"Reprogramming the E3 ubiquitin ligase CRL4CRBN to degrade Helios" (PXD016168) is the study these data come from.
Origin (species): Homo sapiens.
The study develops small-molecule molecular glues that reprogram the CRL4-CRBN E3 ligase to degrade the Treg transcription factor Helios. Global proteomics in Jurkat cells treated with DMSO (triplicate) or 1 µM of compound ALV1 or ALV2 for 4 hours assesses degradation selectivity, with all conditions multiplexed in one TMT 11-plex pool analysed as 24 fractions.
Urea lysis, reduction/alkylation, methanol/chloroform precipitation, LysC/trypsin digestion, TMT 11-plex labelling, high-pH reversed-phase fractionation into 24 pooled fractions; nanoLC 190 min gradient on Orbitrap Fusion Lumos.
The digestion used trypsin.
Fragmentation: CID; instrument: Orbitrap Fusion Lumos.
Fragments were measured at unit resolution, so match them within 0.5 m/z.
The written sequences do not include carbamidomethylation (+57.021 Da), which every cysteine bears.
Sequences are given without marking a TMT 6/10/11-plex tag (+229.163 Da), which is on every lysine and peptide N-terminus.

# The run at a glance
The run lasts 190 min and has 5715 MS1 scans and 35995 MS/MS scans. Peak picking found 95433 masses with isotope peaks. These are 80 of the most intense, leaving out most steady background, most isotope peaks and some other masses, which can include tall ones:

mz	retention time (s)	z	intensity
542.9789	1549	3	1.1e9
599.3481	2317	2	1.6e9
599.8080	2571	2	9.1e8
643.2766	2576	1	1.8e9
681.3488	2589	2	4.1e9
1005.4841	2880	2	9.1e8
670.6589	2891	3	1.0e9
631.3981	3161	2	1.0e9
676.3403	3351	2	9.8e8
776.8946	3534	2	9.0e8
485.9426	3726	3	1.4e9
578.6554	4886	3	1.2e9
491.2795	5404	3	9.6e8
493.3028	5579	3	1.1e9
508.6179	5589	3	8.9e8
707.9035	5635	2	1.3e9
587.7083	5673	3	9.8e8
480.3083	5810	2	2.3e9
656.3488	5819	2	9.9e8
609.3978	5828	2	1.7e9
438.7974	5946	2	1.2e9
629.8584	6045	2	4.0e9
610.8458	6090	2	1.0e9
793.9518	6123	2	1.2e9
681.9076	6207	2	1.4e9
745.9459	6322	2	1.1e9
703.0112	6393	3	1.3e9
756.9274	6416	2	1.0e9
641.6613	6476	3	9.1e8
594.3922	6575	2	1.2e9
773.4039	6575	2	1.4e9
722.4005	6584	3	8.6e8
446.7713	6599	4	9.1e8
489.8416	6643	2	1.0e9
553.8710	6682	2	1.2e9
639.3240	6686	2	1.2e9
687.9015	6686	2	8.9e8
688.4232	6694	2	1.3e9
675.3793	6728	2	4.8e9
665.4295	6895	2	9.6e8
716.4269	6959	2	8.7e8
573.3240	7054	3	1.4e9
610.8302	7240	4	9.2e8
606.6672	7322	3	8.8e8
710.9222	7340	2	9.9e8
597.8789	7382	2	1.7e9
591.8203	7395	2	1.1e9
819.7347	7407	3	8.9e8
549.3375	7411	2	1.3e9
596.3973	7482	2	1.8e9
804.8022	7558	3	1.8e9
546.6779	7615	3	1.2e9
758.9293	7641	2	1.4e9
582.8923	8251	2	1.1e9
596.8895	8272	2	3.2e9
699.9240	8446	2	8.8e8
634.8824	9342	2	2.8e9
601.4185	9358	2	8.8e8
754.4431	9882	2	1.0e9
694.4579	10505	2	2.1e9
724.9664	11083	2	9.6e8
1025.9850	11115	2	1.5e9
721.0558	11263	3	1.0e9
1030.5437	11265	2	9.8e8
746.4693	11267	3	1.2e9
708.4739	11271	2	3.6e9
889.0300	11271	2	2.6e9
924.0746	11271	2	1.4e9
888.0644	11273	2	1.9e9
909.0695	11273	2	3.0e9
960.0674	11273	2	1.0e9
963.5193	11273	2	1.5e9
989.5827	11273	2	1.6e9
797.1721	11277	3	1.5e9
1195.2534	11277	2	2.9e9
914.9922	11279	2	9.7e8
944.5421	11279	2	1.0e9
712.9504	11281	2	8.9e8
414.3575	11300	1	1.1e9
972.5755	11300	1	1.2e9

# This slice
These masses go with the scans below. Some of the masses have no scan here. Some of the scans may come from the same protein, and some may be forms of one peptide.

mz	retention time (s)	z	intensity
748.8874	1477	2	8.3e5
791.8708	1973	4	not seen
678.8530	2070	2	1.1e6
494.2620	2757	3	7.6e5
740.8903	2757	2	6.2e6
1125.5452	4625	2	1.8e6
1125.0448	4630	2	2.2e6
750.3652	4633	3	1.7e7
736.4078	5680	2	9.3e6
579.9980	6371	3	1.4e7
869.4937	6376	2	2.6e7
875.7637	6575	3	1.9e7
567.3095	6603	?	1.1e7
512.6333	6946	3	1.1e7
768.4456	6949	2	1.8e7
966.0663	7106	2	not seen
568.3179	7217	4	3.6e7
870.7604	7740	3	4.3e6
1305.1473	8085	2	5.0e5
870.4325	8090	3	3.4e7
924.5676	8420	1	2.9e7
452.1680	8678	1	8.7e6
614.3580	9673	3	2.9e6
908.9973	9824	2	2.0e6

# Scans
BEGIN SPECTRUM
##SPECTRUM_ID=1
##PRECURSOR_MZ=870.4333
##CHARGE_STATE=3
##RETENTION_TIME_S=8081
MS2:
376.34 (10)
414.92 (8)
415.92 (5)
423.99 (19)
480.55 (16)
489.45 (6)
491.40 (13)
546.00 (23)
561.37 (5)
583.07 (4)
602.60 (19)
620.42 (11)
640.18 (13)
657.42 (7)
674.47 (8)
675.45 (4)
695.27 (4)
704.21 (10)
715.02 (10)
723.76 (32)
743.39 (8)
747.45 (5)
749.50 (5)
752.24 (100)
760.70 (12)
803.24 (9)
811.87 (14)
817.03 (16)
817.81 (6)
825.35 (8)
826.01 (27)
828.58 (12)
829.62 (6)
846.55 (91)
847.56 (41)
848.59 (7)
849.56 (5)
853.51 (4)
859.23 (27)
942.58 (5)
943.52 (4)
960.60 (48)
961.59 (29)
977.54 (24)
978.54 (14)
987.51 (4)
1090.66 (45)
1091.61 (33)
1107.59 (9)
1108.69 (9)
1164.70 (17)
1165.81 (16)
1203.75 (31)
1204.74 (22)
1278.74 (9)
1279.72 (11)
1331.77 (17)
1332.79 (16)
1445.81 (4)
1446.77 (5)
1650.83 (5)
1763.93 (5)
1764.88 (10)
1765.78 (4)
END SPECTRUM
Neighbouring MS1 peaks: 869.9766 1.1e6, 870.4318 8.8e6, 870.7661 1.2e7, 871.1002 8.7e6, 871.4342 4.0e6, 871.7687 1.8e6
Possible identities:
  MEEQTEILQNGFNPEEDK: almost certain, 99%
Protein: Nucleolar protein 11 (NOL11, Q9H8H0)
Ions assigned: 376.34 y1 | 491.40 y2 | 620.42 y3 | 749.50 y4 | 846.55 y5 | 423.99 y5++ | 960.60 y6 | 1107.59 y7 | 1164.70 y8 | 583.07 y8++ | 1278.74 y9 | 640.18 y9++ | 704.21 y10++ | 760.70 y11++ | 817.03 y12++ | 747.45 b4 | 977.54 b6 | 489.45 b6++ | 1090.66 b7 | 546.00 b7++ | 1203.75 b8 | 602.60 b8++ | 1331.77 b9 | 1445.81 b10 | 723.76 b10++ | 752.24 b11++ | 825.35 b12++ | 1763.93 b13 | 828.58 y5-H2O | 942.58 y6-H2O | 657.42 b9-H2O++ | 829.62 y5-H2O isotope | 847.56 y5 isotope | 961.59 y6 isotope | 978.54 b6 isotope | 1091.61 b7 isotope | 1204.74 b8 isotope | 1332.79 b9 isotope | 1446.77 b10 isotope

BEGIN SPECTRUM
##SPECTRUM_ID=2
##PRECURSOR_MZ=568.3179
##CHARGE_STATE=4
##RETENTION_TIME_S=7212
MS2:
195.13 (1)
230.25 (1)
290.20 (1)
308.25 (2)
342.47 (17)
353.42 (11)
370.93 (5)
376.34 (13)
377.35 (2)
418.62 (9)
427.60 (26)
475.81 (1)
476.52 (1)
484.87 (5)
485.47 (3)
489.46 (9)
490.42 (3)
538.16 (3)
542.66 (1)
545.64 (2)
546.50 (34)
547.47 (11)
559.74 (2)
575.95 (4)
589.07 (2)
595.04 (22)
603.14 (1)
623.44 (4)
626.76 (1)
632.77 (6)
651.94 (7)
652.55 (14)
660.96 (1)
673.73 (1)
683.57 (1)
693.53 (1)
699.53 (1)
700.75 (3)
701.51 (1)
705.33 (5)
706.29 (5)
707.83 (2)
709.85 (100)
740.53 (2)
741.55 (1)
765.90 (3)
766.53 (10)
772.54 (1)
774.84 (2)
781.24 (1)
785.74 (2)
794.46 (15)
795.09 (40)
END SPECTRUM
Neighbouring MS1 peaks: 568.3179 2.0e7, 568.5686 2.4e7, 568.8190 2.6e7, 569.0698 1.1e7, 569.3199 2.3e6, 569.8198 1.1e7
Possible identities:
  RPLNFGCLDDIGHGIK: almost certain, 99%
Protein: ABI gene family member 3 (ABI3, Q9P2A4)
Ions assigned: 376.34 y1 | 489.46 y2 | 546.50 y3 | 342.47 y4++ | 740.53 y5 | 370.93 y5++ | 427.60 y6++ | 484.87 y7++ | 538.16 b7++ | 651.94 b9++ | 709.85 b10++ | 765.90 b11++ | 794.46 b12++ | 377.35 y1 isotope | 490.42 y2 isotope | 547.47 y3 isotope | 741.55 y5 isotope

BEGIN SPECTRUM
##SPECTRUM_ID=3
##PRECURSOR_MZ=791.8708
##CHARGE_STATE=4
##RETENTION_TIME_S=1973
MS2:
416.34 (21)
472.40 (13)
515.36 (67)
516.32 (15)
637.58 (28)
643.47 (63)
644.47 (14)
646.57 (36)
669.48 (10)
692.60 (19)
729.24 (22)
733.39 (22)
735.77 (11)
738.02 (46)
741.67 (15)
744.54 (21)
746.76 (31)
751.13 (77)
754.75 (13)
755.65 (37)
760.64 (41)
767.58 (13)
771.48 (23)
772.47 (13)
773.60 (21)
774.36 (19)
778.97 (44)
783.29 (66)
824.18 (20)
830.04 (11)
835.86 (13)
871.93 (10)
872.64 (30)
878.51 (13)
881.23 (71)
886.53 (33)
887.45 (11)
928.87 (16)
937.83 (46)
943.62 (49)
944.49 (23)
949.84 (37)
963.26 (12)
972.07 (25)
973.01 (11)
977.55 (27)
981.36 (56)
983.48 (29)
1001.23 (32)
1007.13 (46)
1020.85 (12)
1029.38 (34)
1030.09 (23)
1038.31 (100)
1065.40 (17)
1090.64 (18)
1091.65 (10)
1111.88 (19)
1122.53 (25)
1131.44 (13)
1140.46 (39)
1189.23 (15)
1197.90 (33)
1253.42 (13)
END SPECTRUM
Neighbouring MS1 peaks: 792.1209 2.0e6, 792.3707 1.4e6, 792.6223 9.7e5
Possible identities:
  DAVQQDGFNSLNTAHATENHGTGNHTAQ: almost certain, 99%
Protein: Serine/threonine-protein phosphatase 2B catalytic subunit beta isoform (PPP3CB, P16298)
Ions assigned: 669.48 y13++ | 738.02 y14++ | 773.60 y15++ | 824.18 y16++ | 881.23 y17++ | 937.83 y18++ | 981.36 y19++ | 1038.31 y20++ | 692.60 y20+++ | 1111.88 y21++ | 741.67 y21+++ | 1140.46 y22++ | 760.64 y22+++ | 1197.90 y23++ | 416.34 b2 | 515.36 b3 | 643.47 b4 | 771.48 b5 | 886.53 b6 | 943.62 b7 | 1090.64 b8 | 1065.40 b18++ | 983.48 b26+++ | 1007.13 b27+++ | 949.84 b25+++ or b16++ | 516.32 b3 isotope | 644.47 b4 isotope | 772.47 b5 isotope | 887.45 b6 isotope | 944.49 b7 isotope | 1091.65 b8 isotope

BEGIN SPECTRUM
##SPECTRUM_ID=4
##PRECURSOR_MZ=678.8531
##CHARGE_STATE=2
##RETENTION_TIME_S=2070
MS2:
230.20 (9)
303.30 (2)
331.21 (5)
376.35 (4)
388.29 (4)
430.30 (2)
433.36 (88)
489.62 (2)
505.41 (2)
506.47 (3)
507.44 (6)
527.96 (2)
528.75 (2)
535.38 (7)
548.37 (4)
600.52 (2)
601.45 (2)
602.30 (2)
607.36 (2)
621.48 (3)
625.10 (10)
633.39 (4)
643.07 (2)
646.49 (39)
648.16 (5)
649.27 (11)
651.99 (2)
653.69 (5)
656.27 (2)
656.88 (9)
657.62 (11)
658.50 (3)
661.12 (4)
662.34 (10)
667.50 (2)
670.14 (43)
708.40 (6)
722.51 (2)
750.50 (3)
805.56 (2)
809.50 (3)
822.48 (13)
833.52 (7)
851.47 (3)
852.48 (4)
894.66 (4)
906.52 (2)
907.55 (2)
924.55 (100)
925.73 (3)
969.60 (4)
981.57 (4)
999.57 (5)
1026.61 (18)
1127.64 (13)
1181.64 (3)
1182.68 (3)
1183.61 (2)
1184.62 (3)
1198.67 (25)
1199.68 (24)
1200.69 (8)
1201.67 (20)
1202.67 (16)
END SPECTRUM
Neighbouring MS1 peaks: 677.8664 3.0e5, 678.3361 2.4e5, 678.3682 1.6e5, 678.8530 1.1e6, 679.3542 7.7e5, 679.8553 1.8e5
Possible identities:
  TGFNCDGK: almost certain, 99%
Protein: T-cell-specific surface glycoprotein CD28 (CD28, P10747)
Ions assigned: 376.35 y1 | 433.36 y2 | 548.37 y3 | 708.40 y4 | 822.48 y5 | 969.60 y6 | 1026.61 y7 | 331.21 b1 | 388.29 b2 | 535.38 b3 | 649.27 b4 | 809.50 b5 | 924.55 b6 | 981.57 b7 | 906.52 b6-H2O | 303.30 a1 | 507.44 a3 | 621.48 a4 | 670.14 p-H2O++ | 925.73 b6 isotope

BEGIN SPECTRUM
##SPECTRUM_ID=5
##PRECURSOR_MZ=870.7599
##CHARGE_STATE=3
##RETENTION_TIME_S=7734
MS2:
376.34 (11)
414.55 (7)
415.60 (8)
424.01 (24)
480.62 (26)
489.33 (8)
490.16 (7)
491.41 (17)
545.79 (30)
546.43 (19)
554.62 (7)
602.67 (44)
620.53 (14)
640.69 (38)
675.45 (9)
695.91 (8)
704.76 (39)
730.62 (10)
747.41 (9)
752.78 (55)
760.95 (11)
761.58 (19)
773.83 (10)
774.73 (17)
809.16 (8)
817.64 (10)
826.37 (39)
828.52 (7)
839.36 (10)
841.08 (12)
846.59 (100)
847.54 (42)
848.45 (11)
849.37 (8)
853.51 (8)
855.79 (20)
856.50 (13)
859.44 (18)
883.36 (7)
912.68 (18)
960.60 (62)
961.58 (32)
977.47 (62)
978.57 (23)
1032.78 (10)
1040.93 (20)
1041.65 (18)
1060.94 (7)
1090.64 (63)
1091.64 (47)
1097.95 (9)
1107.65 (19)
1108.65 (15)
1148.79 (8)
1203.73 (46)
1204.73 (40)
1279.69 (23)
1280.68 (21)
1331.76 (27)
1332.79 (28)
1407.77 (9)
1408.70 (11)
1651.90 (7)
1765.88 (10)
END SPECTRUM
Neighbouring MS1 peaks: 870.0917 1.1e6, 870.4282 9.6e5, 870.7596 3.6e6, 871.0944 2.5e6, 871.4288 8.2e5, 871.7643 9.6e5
Compared with scan 1, this peptide measures about 0.98 Da heavier. The peaks in common include scan 1's y1, y2, y3, y5, y5++, y6, y7 and y11++.
Possible identities:
  MEEQTEILQN(+0.98)GFNPEEDK: highly likely, 90%
Protein: Nucleolar protein 11 (NOL11, Q9H8H0)
Ions assigned: 376.34 y1 | 491.41 y2 | 620.53 y3 | 846.59 y5 | 424.01 y5++ | 960.60 y6 | 1107.65 y7 | 554.62 y7++ | 1279.69 y9 | 640.69 y9++ | 1407.77 y10 | 704.76 y10++ | 760.95 y11++ | 817.64 y12++ | 747.41 b4 | 977.47 b6 | 489.33 b6++ | 1090.64 b7 | 1203.73 b8 | 1331.76 b9 | 752.78 b11++ | 826.37 b12++ | 883.36 b13++ | 828.52 y5-H2O | 847.54 y5 isotope | 961.58 y6 isotope | 978.57 b6 isotope | 1091.64 b7 isotope | 1108.65 y7 isotope | 1204.73 b8 isotope | 1280.68 y9 isotope | 1332.79 b9 isotope

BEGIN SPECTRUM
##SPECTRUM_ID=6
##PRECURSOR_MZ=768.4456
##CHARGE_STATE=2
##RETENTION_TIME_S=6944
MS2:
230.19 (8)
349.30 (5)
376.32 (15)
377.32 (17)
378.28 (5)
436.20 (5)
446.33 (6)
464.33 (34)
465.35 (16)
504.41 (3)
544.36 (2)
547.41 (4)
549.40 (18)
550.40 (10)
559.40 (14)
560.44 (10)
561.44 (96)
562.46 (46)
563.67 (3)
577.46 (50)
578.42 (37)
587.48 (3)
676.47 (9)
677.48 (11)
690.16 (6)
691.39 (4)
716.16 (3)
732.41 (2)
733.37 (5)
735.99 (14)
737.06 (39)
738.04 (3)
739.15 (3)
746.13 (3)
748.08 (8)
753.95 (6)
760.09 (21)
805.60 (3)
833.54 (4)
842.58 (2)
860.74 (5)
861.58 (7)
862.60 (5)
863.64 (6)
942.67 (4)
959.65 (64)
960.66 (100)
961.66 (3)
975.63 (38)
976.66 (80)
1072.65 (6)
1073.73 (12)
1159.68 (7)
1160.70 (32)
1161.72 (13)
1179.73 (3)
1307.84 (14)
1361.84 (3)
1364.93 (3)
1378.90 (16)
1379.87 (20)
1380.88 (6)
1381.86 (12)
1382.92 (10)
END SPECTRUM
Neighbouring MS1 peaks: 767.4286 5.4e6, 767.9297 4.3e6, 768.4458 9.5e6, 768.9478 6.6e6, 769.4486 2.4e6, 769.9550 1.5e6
Possible identities:
  FSLPSVDGQK: almost certain, 99%
Protein: Cytokine receptor common subunit gamma (IL2RG, P31785)
Ions assigned: 376.32 y1 | 504.41 y2 | 561.44 y3 | 676.47 y4 | 959.65 y7 | 1072.65 y8 | 1159.68 y9 | 377.32 b1 | 464.33 b2 | 577.46 b3 | 975.63 b7 | 1160.70 b9 | 544.36 y3-NH3 | 942.67 y7-NH3 | 446.33 b2-H2O | 559.40 b3-H2O | 842.58 b6-H2O | 349.30 a1 | 436.20 a2 | 549.40 a3 | 378.28 b1 isotope | 562.46 y3 isotope | 1161.72 b9 isotope

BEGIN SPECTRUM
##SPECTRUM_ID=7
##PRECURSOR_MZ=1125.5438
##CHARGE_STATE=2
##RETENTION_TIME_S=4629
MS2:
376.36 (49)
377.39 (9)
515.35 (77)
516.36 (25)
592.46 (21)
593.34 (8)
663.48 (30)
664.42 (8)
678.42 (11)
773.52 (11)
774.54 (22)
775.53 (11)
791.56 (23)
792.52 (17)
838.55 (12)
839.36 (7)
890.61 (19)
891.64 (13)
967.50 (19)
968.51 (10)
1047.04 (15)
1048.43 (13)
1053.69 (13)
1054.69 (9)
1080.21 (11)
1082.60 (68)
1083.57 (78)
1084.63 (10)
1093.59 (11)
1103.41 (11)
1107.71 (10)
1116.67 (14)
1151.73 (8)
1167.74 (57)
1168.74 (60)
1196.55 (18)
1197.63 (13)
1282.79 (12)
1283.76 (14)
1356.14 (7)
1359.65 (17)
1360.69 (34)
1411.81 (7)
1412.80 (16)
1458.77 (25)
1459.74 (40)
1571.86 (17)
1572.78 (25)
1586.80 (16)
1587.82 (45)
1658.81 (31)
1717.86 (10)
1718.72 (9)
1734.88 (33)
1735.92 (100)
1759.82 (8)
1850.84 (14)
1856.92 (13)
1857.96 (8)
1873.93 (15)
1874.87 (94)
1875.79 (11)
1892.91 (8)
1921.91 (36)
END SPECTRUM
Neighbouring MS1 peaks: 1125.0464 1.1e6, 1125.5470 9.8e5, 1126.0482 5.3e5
Possible identities:
  VADYCEDN(+0.98)YVQATDK: more likely than not, 65%
  VADYCEDNYVQ(+0.98)ATDK: less likely, 15%
  VADYCEDNYVQATDK at M+1: less likely, 10%
A deamidated peptide is hard to tell from a heavier isotope of the unmodified one.
Protein: ABI gene family member 3 (ABI3, Q9P2A4)
Ions assigned under the best match: 376.36 y1 | 592.46 y3 | 663.48 y4 | 791.56 y5 | 890.61 y6 | 1053.69 y7 | 1168.74 y8 | 1283.76 y9 | 1412.80 y10 | 1572.78 y11 | 1735.92 y12 | 1850.84 y13 | 1921.91 y14 | 515.35 b3 | 678.42 b4 | 838.55 b5 | 967.50 b6 | 1082.60 b7 | 1197.63 b8 | 1360.69 b9 | 1459.74 b10 | 1587.82 b11 | 1658.81 b12 | 1759.82 b13 | 1874.87 b14 | 773.52 y5-H2O | 774.54 y5-NH3 | 1151.73 y8-NH3 | 1717.86 y12-H2O | 1856.92 b14-H2O | 1116.67 p-H2O++ | 377.39 y1 isotope | 516.36 b3 isotope | 593.34 y3 isotope | 664.42 y4 isotope | 775.53 y5-NH3 isotope | 839.36 b5 isotope | 891.64 y6 isotope | 968.51 b6 isotope | 1054.69 y7 isotope | 1718.72 y12-H2O isotope | 1857.96 b14-H2O isotope | 1875.79 b14 isotope

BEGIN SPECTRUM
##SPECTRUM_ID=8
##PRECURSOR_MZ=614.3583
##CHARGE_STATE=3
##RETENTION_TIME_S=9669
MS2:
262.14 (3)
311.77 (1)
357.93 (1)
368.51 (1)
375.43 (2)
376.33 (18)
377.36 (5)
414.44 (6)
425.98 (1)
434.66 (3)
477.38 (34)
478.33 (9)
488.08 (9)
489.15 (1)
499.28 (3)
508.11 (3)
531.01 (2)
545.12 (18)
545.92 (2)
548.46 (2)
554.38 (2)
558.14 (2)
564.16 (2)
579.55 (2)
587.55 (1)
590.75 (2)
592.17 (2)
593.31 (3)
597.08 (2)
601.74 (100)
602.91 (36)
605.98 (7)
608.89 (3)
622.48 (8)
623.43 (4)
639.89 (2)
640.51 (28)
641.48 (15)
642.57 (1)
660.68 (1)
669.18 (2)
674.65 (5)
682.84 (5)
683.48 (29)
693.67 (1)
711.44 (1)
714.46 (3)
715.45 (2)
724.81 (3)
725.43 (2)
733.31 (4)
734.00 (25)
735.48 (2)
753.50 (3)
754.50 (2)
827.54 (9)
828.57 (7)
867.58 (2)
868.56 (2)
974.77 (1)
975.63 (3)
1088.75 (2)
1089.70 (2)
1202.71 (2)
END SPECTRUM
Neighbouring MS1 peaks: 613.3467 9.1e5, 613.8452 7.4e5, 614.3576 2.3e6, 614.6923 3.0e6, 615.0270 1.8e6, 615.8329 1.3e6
Possible identities:
  VQEQIFNLYTK: almost certain, 99%
Protein: Protein Jade-1 (JADE1, Q6IE81)
Ions assigned: 376.33 y1 | 477.38 y2 | 640.51 y3 | 753.50 y4 | 867.58 y5 | 508.11 y6++ | 714.46 b4 | 827.54 b5 | 414.44 b5++ | 488.08 b6++ | 1088.75 b7 | 545.12 b7++ | 601.74 b8++ | 682.84 b9++ | 622.48 y3-H2O | 478.33 y2 isotope | 641.48 y3 isotope | 715.45 b4 isotope | 1089.70 b7 isotope

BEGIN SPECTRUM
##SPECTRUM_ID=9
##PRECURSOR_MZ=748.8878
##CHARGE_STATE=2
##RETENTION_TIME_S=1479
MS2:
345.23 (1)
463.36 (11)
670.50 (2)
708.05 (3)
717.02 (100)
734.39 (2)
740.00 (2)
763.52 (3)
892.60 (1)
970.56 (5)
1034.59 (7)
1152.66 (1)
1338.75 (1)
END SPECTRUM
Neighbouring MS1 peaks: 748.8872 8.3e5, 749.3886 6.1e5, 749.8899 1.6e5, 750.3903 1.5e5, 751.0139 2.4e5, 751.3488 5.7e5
Possible identities:
  DM(+15.99)LEGQDSK: almost certain, 99%
Protein: WD repeat-containing protein 37 (WDR37, Q9Y2I8)
Ions assigned: 463.36 y2 | 763.52 y5 | 892.60 y6 | 1152.66 y8 | 345.23 b1 | 734.39 b4 | 1034.59 b7 | 740.00 p-H2O++

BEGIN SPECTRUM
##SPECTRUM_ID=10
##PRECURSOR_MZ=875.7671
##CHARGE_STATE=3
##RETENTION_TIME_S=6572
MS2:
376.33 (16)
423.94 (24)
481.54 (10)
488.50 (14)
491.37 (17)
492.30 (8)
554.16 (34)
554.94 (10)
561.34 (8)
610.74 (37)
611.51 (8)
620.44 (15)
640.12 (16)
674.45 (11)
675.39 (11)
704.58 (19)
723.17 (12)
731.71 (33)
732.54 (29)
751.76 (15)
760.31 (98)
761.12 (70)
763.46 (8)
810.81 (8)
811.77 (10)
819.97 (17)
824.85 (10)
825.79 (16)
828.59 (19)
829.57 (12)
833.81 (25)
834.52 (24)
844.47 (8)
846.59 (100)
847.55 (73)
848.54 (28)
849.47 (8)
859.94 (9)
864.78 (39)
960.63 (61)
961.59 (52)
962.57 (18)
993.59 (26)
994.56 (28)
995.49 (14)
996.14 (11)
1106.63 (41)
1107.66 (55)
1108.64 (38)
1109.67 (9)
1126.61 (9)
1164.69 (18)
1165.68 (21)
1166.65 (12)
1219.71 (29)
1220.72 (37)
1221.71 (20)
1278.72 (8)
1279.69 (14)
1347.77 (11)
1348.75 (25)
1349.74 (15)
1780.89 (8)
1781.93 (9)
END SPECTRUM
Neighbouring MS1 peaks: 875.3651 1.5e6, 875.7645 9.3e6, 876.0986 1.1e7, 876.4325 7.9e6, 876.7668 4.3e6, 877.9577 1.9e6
Against scan 1, this peptide measures about 16.00 Da heavier. Shared peaks include that scan's y2, y3, y5, y6, y7, y8, y9 and y9++. Shifted by that mass: scan 1's b4 to 763.46, b6 to 993.59, b7 to 1106.63, b8 to 1219.71, b9 to 1347.77.
Possible identities:
  M(+15.99)EEQTEILQNGFNPEEDK: almost certain, 99%
Protein: Nucleolar protein 11 (NOL11, Q9H8H0)
Ions assigned: 376.33 y1 | 491.37 y2 | 620.44 y3 | 846.59 y5 | 960.63 y6 | 1107.66 y7 | 1164.69 y8 | 1278.72 y9 | 640.12 y9++ | 996.14 y15++ | 763.46 b4 | 993.59 b6 | 1106.63 b7 | 1219.71 b8 | 1347.77 b9 | 674.45 b9++ | 731.71 b10++ | 833.81 b12++ | 828.59 y5-H2O | 994.56 b15-H2O++ | 554.16 b7++ or y7++ | 760.31 b11++ or y11++ | 492.30 y2 isotope | 1108.64 y7 isotope

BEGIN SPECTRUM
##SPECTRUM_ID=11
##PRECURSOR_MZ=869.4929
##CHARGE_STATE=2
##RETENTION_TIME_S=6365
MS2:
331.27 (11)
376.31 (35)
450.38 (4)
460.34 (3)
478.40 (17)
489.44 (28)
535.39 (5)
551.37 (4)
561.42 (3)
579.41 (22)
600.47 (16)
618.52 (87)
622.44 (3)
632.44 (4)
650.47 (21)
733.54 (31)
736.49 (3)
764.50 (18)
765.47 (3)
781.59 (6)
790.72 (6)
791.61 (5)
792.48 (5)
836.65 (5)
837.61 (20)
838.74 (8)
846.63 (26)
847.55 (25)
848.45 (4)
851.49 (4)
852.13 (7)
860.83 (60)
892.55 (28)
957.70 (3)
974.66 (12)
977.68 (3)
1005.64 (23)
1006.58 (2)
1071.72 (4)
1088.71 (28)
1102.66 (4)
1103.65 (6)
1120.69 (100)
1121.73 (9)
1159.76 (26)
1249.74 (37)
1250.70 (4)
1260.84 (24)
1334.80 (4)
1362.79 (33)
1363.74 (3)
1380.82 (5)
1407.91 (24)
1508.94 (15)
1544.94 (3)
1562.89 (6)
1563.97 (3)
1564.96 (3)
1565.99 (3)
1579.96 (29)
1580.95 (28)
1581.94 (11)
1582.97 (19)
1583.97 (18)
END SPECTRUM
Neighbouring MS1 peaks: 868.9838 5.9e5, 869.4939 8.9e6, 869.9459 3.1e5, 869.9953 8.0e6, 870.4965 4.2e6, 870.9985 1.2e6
Possible identities:
  TFTANQIDEIK: almost certain, 99%
Protein: Actin-related protein 6 (ACTR6, Q9GZN1)
Ions assigned: 376.31 y1 | 489.44 y2 | 618.52 y3 | 733.54 y4 | 846.63 y5 | 974.66 y6 | 1088.71 y7 | 1159.76 y8 | 1260.84 y9 | 1407.91 y10 | 331.27 b1 | 478.40 b2 | 579.41 b3 | 650.47 b4 | 764.50 b5 | 892.55 b6 | 1005.64 b7 | 1120.69 b8 | 1249.74 b9 | 1362.79 b10 | 600.47 y3-H2O | 957.70 y6-NH3 | 1071.72 y7-NH3 | 460.34 b2-H2O | 561.42 b3-H2O | 632.44 b4-H2O | 1102.66 b8-H2O | 1103.65 b8-NH3 | 450.38 a2 | 551.37 a3 | 622.44 a4 | 736.49 a5 | 977.68 a7 | 1334.80 a10 | 860.83 p-H2O++ | 765.47 b5 isotope | 1006.58 b7 isotope | 1121.73 b8 isotope | 1250.70 b9 isotope | 1363.74 b10 isotope

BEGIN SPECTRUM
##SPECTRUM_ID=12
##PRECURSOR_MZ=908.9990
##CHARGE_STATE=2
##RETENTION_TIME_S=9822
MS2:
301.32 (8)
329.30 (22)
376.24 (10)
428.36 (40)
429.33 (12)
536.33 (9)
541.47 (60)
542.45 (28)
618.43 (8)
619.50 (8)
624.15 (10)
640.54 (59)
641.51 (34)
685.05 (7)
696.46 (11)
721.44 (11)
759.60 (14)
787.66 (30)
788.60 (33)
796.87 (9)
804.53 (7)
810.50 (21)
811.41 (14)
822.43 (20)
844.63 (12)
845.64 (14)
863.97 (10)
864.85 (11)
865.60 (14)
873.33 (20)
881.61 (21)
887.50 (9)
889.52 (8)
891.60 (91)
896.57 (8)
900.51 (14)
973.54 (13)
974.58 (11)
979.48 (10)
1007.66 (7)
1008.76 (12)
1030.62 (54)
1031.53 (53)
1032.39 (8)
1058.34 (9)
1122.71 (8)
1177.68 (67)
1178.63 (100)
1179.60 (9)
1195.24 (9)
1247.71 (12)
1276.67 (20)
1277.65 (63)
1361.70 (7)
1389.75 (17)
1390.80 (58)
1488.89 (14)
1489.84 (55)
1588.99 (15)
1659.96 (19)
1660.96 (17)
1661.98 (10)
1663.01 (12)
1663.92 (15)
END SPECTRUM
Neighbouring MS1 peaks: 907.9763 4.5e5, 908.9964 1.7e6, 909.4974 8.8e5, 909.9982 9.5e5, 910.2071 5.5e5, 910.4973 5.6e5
Possible identities:
  VVLVFGYNCCK: almost certain, 99%
Protein: F-box only protein 22 (FBXO22, Q8NEZ5)
Ions assigned: 376.24 y1 | 536.33 y2 | 696.46 y3 | 810.50 y4 | 973.54 y5 | 1030.62 y6 | 1177.68 y7 | 1276.67 y8 | 1389.75 y9 | 1488.89 y10 | 329.30 b1 | 428.36 b2 | 541.47 b3 | 640.54 b4 | 787.66 b5 | 844.63 b6 | 1007.66 b7 | 301.32 a1 | 759.60 a5 | 429.33 b2 isotope | 542.45 b3 isotope | 811.41 y4 isotope

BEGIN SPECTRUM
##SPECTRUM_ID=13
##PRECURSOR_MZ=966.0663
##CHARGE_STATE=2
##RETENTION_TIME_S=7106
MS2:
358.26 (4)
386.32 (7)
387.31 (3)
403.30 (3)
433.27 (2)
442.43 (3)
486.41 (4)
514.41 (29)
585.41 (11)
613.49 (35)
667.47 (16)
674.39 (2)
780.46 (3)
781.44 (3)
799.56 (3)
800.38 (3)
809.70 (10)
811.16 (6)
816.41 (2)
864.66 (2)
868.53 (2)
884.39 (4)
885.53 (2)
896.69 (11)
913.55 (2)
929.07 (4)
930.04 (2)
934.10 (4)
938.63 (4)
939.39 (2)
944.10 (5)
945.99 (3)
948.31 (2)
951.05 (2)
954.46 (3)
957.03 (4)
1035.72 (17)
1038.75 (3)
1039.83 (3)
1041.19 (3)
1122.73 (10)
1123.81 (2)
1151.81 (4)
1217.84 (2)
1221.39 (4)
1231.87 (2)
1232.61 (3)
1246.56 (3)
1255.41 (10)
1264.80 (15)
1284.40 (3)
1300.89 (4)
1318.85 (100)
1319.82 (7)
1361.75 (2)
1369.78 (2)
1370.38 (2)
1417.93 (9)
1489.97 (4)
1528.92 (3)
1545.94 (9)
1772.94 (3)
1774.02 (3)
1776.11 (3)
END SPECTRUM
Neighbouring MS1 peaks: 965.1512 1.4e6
Possible identities:
  GVQVPVSPGTIPQPVAR: almost certain, 99%
Protein: Protein Jade-1 (JADE1, Q6IE81)
Ions assigned: 442.43 y4 | 667.47 y6 | 780.46 y7 | 938.63 y9 | 1035.72 y10 | 1122.73 y11 | 1318.85 y13 | 1417.93 y14 | 1545.94 y15 | 386.32 b2 | 514.41 b3 | 613.49 b4 | 809.70 b6 | 896.69 b7 | 1151.81 b10 | 1264.80 b11 | 1361.75 b12 | 1489.97 b13 | 864.66 y8-NH3 | 1300.89 y13-H2O | 1528.92 y15-NH3 | 486.41 a3 | 585.41 a4 | 387.31 b2 isotope | 1319.82 y13 isotope

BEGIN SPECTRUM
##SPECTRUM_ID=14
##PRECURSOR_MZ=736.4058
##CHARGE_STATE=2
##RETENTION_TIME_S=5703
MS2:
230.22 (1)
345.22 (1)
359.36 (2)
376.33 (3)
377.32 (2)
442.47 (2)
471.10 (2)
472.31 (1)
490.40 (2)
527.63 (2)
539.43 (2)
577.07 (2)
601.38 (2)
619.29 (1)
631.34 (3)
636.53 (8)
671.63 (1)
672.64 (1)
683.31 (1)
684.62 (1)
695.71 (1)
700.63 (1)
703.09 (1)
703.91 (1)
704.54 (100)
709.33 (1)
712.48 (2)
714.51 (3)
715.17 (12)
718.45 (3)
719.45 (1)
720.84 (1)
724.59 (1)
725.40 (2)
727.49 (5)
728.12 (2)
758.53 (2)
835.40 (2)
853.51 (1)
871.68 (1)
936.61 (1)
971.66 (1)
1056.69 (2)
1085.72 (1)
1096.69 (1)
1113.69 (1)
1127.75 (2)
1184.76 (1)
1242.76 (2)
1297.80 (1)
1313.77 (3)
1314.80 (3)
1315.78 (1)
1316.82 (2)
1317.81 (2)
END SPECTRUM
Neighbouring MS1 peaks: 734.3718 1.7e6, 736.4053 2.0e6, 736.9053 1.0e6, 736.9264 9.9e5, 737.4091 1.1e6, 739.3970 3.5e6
Possible identities:
  ELM(+15.99)QWYK: highly likely, 90%
Protein: Serine/threonine-protein phosphatase 5 (PPP5C, P53041)
Ions assigned: 376.33 y1 | 539.43 y2 | 601.38 b3-H2O | 727.49 p-H2O++

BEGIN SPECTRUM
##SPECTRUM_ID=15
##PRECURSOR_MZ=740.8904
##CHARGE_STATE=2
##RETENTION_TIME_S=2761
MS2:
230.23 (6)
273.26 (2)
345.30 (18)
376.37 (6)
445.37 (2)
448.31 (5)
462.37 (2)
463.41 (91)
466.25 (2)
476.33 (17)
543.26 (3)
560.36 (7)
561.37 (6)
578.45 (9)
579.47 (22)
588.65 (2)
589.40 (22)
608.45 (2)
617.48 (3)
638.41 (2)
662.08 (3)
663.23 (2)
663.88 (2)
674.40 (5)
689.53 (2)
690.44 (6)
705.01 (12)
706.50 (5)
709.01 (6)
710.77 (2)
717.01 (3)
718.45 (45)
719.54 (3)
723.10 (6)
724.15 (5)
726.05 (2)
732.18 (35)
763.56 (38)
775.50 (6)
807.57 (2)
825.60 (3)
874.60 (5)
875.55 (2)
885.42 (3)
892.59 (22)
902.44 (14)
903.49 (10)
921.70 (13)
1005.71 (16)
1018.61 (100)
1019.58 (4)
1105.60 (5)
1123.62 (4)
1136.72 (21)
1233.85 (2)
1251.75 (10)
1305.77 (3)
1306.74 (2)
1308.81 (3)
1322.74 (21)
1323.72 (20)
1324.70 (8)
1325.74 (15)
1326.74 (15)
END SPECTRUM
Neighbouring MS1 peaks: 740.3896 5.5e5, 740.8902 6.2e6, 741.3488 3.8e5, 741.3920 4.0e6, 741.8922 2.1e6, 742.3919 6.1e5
Relative to scan 9, the neutral mass is about 15.99 Da lighter. Shared peaks include that scan's b1, y2, y5 and y6. Moved by the same mass: scan 9's b4 to 718.45, b7 to 1018.61, y8 to 1136.72.
Possible identities:
  DMLEGQDSK: almost certain, 99%
Protein: WD repeat-containing protein 37 (WDR37, Q9Y2I8)
Ions assigned: 376.37 y1 | 463.41 y2 | 578.45 y3 | 706.50 y4 | 763.56 y5 | 892.59 y6 | 1005.71 y7 | 1136.72 y8 | 345.30 b1 | 476.33 b2 | 589.40 b3 | 718.45 b4 | 775.50 b5 | 1018.61 b7 | 1105.60 b8 | 445.37 y2-H2O | 874.60 y6-H2O | 448.31 a2 | 690.44 a4 | 732.18 p-H2O++ | 719.54 b4 isotope | 1019.58 b7 isotope

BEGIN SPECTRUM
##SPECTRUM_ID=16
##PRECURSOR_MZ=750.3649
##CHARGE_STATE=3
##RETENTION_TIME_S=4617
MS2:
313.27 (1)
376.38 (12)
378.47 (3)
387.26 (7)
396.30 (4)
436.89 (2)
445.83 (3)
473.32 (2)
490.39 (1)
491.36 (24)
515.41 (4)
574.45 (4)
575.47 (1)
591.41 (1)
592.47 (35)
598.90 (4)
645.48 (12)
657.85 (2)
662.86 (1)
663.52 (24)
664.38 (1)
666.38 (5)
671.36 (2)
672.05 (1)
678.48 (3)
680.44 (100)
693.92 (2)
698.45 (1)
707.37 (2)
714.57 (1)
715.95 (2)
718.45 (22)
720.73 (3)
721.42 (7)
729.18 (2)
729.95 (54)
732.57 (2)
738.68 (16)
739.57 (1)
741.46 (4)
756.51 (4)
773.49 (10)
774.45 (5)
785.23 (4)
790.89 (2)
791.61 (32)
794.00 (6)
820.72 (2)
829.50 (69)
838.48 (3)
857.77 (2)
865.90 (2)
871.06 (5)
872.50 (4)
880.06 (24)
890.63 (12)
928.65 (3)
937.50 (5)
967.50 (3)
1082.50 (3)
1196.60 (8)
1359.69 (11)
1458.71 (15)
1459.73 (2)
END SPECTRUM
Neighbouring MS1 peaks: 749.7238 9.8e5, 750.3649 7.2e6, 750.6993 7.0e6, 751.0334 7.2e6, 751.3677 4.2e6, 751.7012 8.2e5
Possible identities:
  VADYCEDNYVQATDK: almost certain, 99%
Protein: ABI gene family member 3 (ABI3, Q9P2A4)
Ions assigned: 376.38 y1 | 491.36 y2 | 592.47 y3 | 663.52 y4 | 791.61 y5 | 396.30 y5++ | 890.63 y6 | 445.83 y6++ | 515.41 b3 | 678.48 b4 | 838.48 b5 | 967.50 b6 | 1082.50 b7 | 1196.60 b8 | 598.90 b8++ | 1359.69 b9 | 680.44 b9++ | 1458.71 b10 | 729.95 b10++ | 794.00 b11++ | 829.50 b12++ | 880.06 b13++ | 937.50 b14++ | 574.45 y3-H2O | 645.48 y4-H2O | 773.49 y5-H2O | 671.36 b9-H2O++ | 871.06 b13-H2O++ | 928.65 b14-H2O++ | 575.47 y3-H2O isotope | 664.38 y4 isotope | 774.45 y5-H2O isotope | 1459.73 b10 isotope

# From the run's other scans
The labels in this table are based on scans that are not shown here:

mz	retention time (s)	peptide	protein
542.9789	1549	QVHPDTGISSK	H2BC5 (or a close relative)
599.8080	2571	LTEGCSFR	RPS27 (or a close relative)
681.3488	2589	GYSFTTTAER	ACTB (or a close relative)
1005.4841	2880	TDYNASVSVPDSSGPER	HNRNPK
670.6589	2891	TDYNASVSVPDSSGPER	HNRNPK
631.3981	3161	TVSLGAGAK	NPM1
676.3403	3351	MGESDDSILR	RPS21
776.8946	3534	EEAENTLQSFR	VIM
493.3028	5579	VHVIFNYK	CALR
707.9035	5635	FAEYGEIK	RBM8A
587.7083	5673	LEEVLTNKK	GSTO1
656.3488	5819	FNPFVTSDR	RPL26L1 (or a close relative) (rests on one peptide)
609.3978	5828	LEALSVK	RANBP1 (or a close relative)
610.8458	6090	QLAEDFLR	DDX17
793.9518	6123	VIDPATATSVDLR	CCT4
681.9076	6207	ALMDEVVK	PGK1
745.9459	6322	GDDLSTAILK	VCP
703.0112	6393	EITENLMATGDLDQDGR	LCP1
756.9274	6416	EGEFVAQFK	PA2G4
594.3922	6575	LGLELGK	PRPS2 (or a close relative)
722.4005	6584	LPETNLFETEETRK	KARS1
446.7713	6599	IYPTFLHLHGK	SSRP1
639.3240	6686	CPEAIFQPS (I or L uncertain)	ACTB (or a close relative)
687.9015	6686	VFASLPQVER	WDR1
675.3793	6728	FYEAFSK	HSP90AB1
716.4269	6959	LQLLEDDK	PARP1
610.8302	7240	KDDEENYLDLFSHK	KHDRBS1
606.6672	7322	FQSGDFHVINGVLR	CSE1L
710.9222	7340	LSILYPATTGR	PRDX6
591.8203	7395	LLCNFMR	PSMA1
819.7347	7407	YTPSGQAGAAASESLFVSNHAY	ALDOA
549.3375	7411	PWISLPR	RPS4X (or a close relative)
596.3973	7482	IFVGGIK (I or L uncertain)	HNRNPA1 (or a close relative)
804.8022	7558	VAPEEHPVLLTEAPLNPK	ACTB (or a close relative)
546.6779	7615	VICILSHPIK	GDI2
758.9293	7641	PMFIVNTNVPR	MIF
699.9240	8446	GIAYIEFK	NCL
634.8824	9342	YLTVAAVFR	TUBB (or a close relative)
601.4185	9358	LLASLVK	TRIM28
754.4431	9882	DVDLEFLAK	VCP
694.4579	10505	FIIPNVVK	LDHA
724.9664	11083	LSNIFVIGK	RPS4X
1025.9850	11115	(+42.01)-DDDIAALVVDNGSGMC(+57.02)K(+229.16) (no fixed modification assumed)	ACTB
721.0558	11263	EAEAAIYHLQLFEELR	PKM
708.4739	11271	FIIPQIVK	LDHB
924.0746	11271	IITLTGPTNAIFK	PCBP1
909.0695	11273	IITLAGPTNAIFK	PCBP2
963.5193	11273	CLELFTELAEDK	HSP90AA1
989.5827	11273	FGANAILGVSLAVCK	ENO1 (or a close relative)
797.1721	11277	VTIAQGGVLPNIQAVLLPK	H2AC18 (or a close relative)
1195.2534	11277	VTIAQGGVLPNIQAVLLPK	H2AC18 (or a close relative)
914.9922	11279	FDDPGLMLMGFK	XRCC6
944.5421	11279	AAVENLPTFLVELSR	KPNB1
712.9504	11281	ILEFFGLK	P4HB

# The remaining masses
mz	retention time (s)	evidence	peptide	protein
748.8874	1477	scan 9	DM(+15.99)LEGQDSK	WDR37
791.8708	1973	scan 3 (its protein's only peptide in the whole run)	DAVQQDGFNSLNTAHATENHGTGNHTAQ	PPP3CB (rests on one peptide)
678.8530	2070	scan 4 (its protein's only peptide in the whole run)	TGFNCDGK	CD28 (rests on one peptide)
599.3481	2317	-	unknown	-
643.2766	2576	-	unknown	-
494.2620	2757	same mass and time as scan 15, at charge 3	DMLEGQDSK	WDR37
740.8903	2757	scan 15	DMLEGQDSK	WDR37
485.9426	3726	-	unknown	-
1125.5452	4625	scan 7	VADYCEDN(+0.98)YVQATDK (uncertain)	ABI3
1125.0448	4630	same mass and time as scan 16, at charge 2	VADYCEDNYVQATDK	ABI3
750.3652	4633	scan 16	VADYCEDNYVQATDK	ABI3
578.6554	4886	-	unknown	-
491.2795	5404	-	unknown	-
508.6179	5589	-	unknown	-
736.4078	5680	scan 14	ELM(+15.99)QWYK	PPP5C
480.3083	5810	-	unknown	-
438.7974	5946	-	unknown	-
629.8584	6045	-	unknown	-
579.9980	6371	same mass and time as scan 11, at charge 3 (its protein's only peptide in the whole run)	TFTANQIDEIK	ACTR6 (rests on one peptide)
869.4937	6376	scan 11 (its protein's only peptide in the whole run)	TFTANQIDEIK	ACTR6 (rests on one peptide)
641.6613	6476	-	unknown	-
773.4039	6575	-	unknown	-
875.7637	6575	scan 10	M(+15.99)EEQTEILQNGFNPEEDK	NOL11
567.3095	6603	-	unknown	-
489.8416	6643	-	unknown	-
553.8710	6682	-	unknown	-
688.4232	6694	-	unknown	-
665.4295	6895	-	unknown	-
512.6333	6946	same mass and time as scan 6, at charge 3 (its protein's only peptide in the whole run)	FSLPSVDGQK	IL2RG (rests on one peptide)
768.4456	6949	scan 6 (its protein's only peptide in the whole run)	FSLPSVDGQK	IL2RG (rests on one peptide)
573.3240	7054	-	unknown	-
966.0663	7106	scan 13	GVQVPVSPGTIPQPVAR	JADE1
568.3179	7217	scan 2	RPLNFGCLDDIGHGIK	ABI3
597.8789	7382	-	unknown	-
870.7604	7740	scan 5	MEEQTEILQN(+0.98)GFNPEEDK	NOL11
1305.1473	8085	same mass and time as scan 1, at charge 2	MEEQTEILQNGFNPEEDK	NOL11
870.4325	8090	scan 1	MEEQTEILQNGFNPEEDK	NOL11
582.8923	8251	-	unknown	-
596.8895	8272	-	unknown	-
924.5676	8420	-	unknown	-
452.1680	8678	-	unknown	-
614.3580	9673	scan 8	VQEQIFNLYTK	JADE1
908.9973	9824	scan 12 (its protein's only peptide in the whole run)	VVLVFGYNCCK	FBXO22 (rests on one peptide)
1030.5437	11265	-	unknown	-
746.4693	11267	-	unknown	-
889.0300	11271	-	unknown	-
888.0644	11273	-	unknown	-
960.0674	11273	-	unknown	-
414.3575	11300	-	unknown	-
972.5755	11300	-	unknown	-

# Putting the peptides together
- Scans 2, 7 and 16: 2 peptides of ABI gene family member 3 (ABI3, Q9P2A4). These scans cover residues 29-43 and 139-154 of its 366 residues.
- Scans 8 and 13: 2 peptides of Protein Jade-1 (JADE1, Q6IE81). These scans cover residues 83-99 and 522-532 of its 842 residues.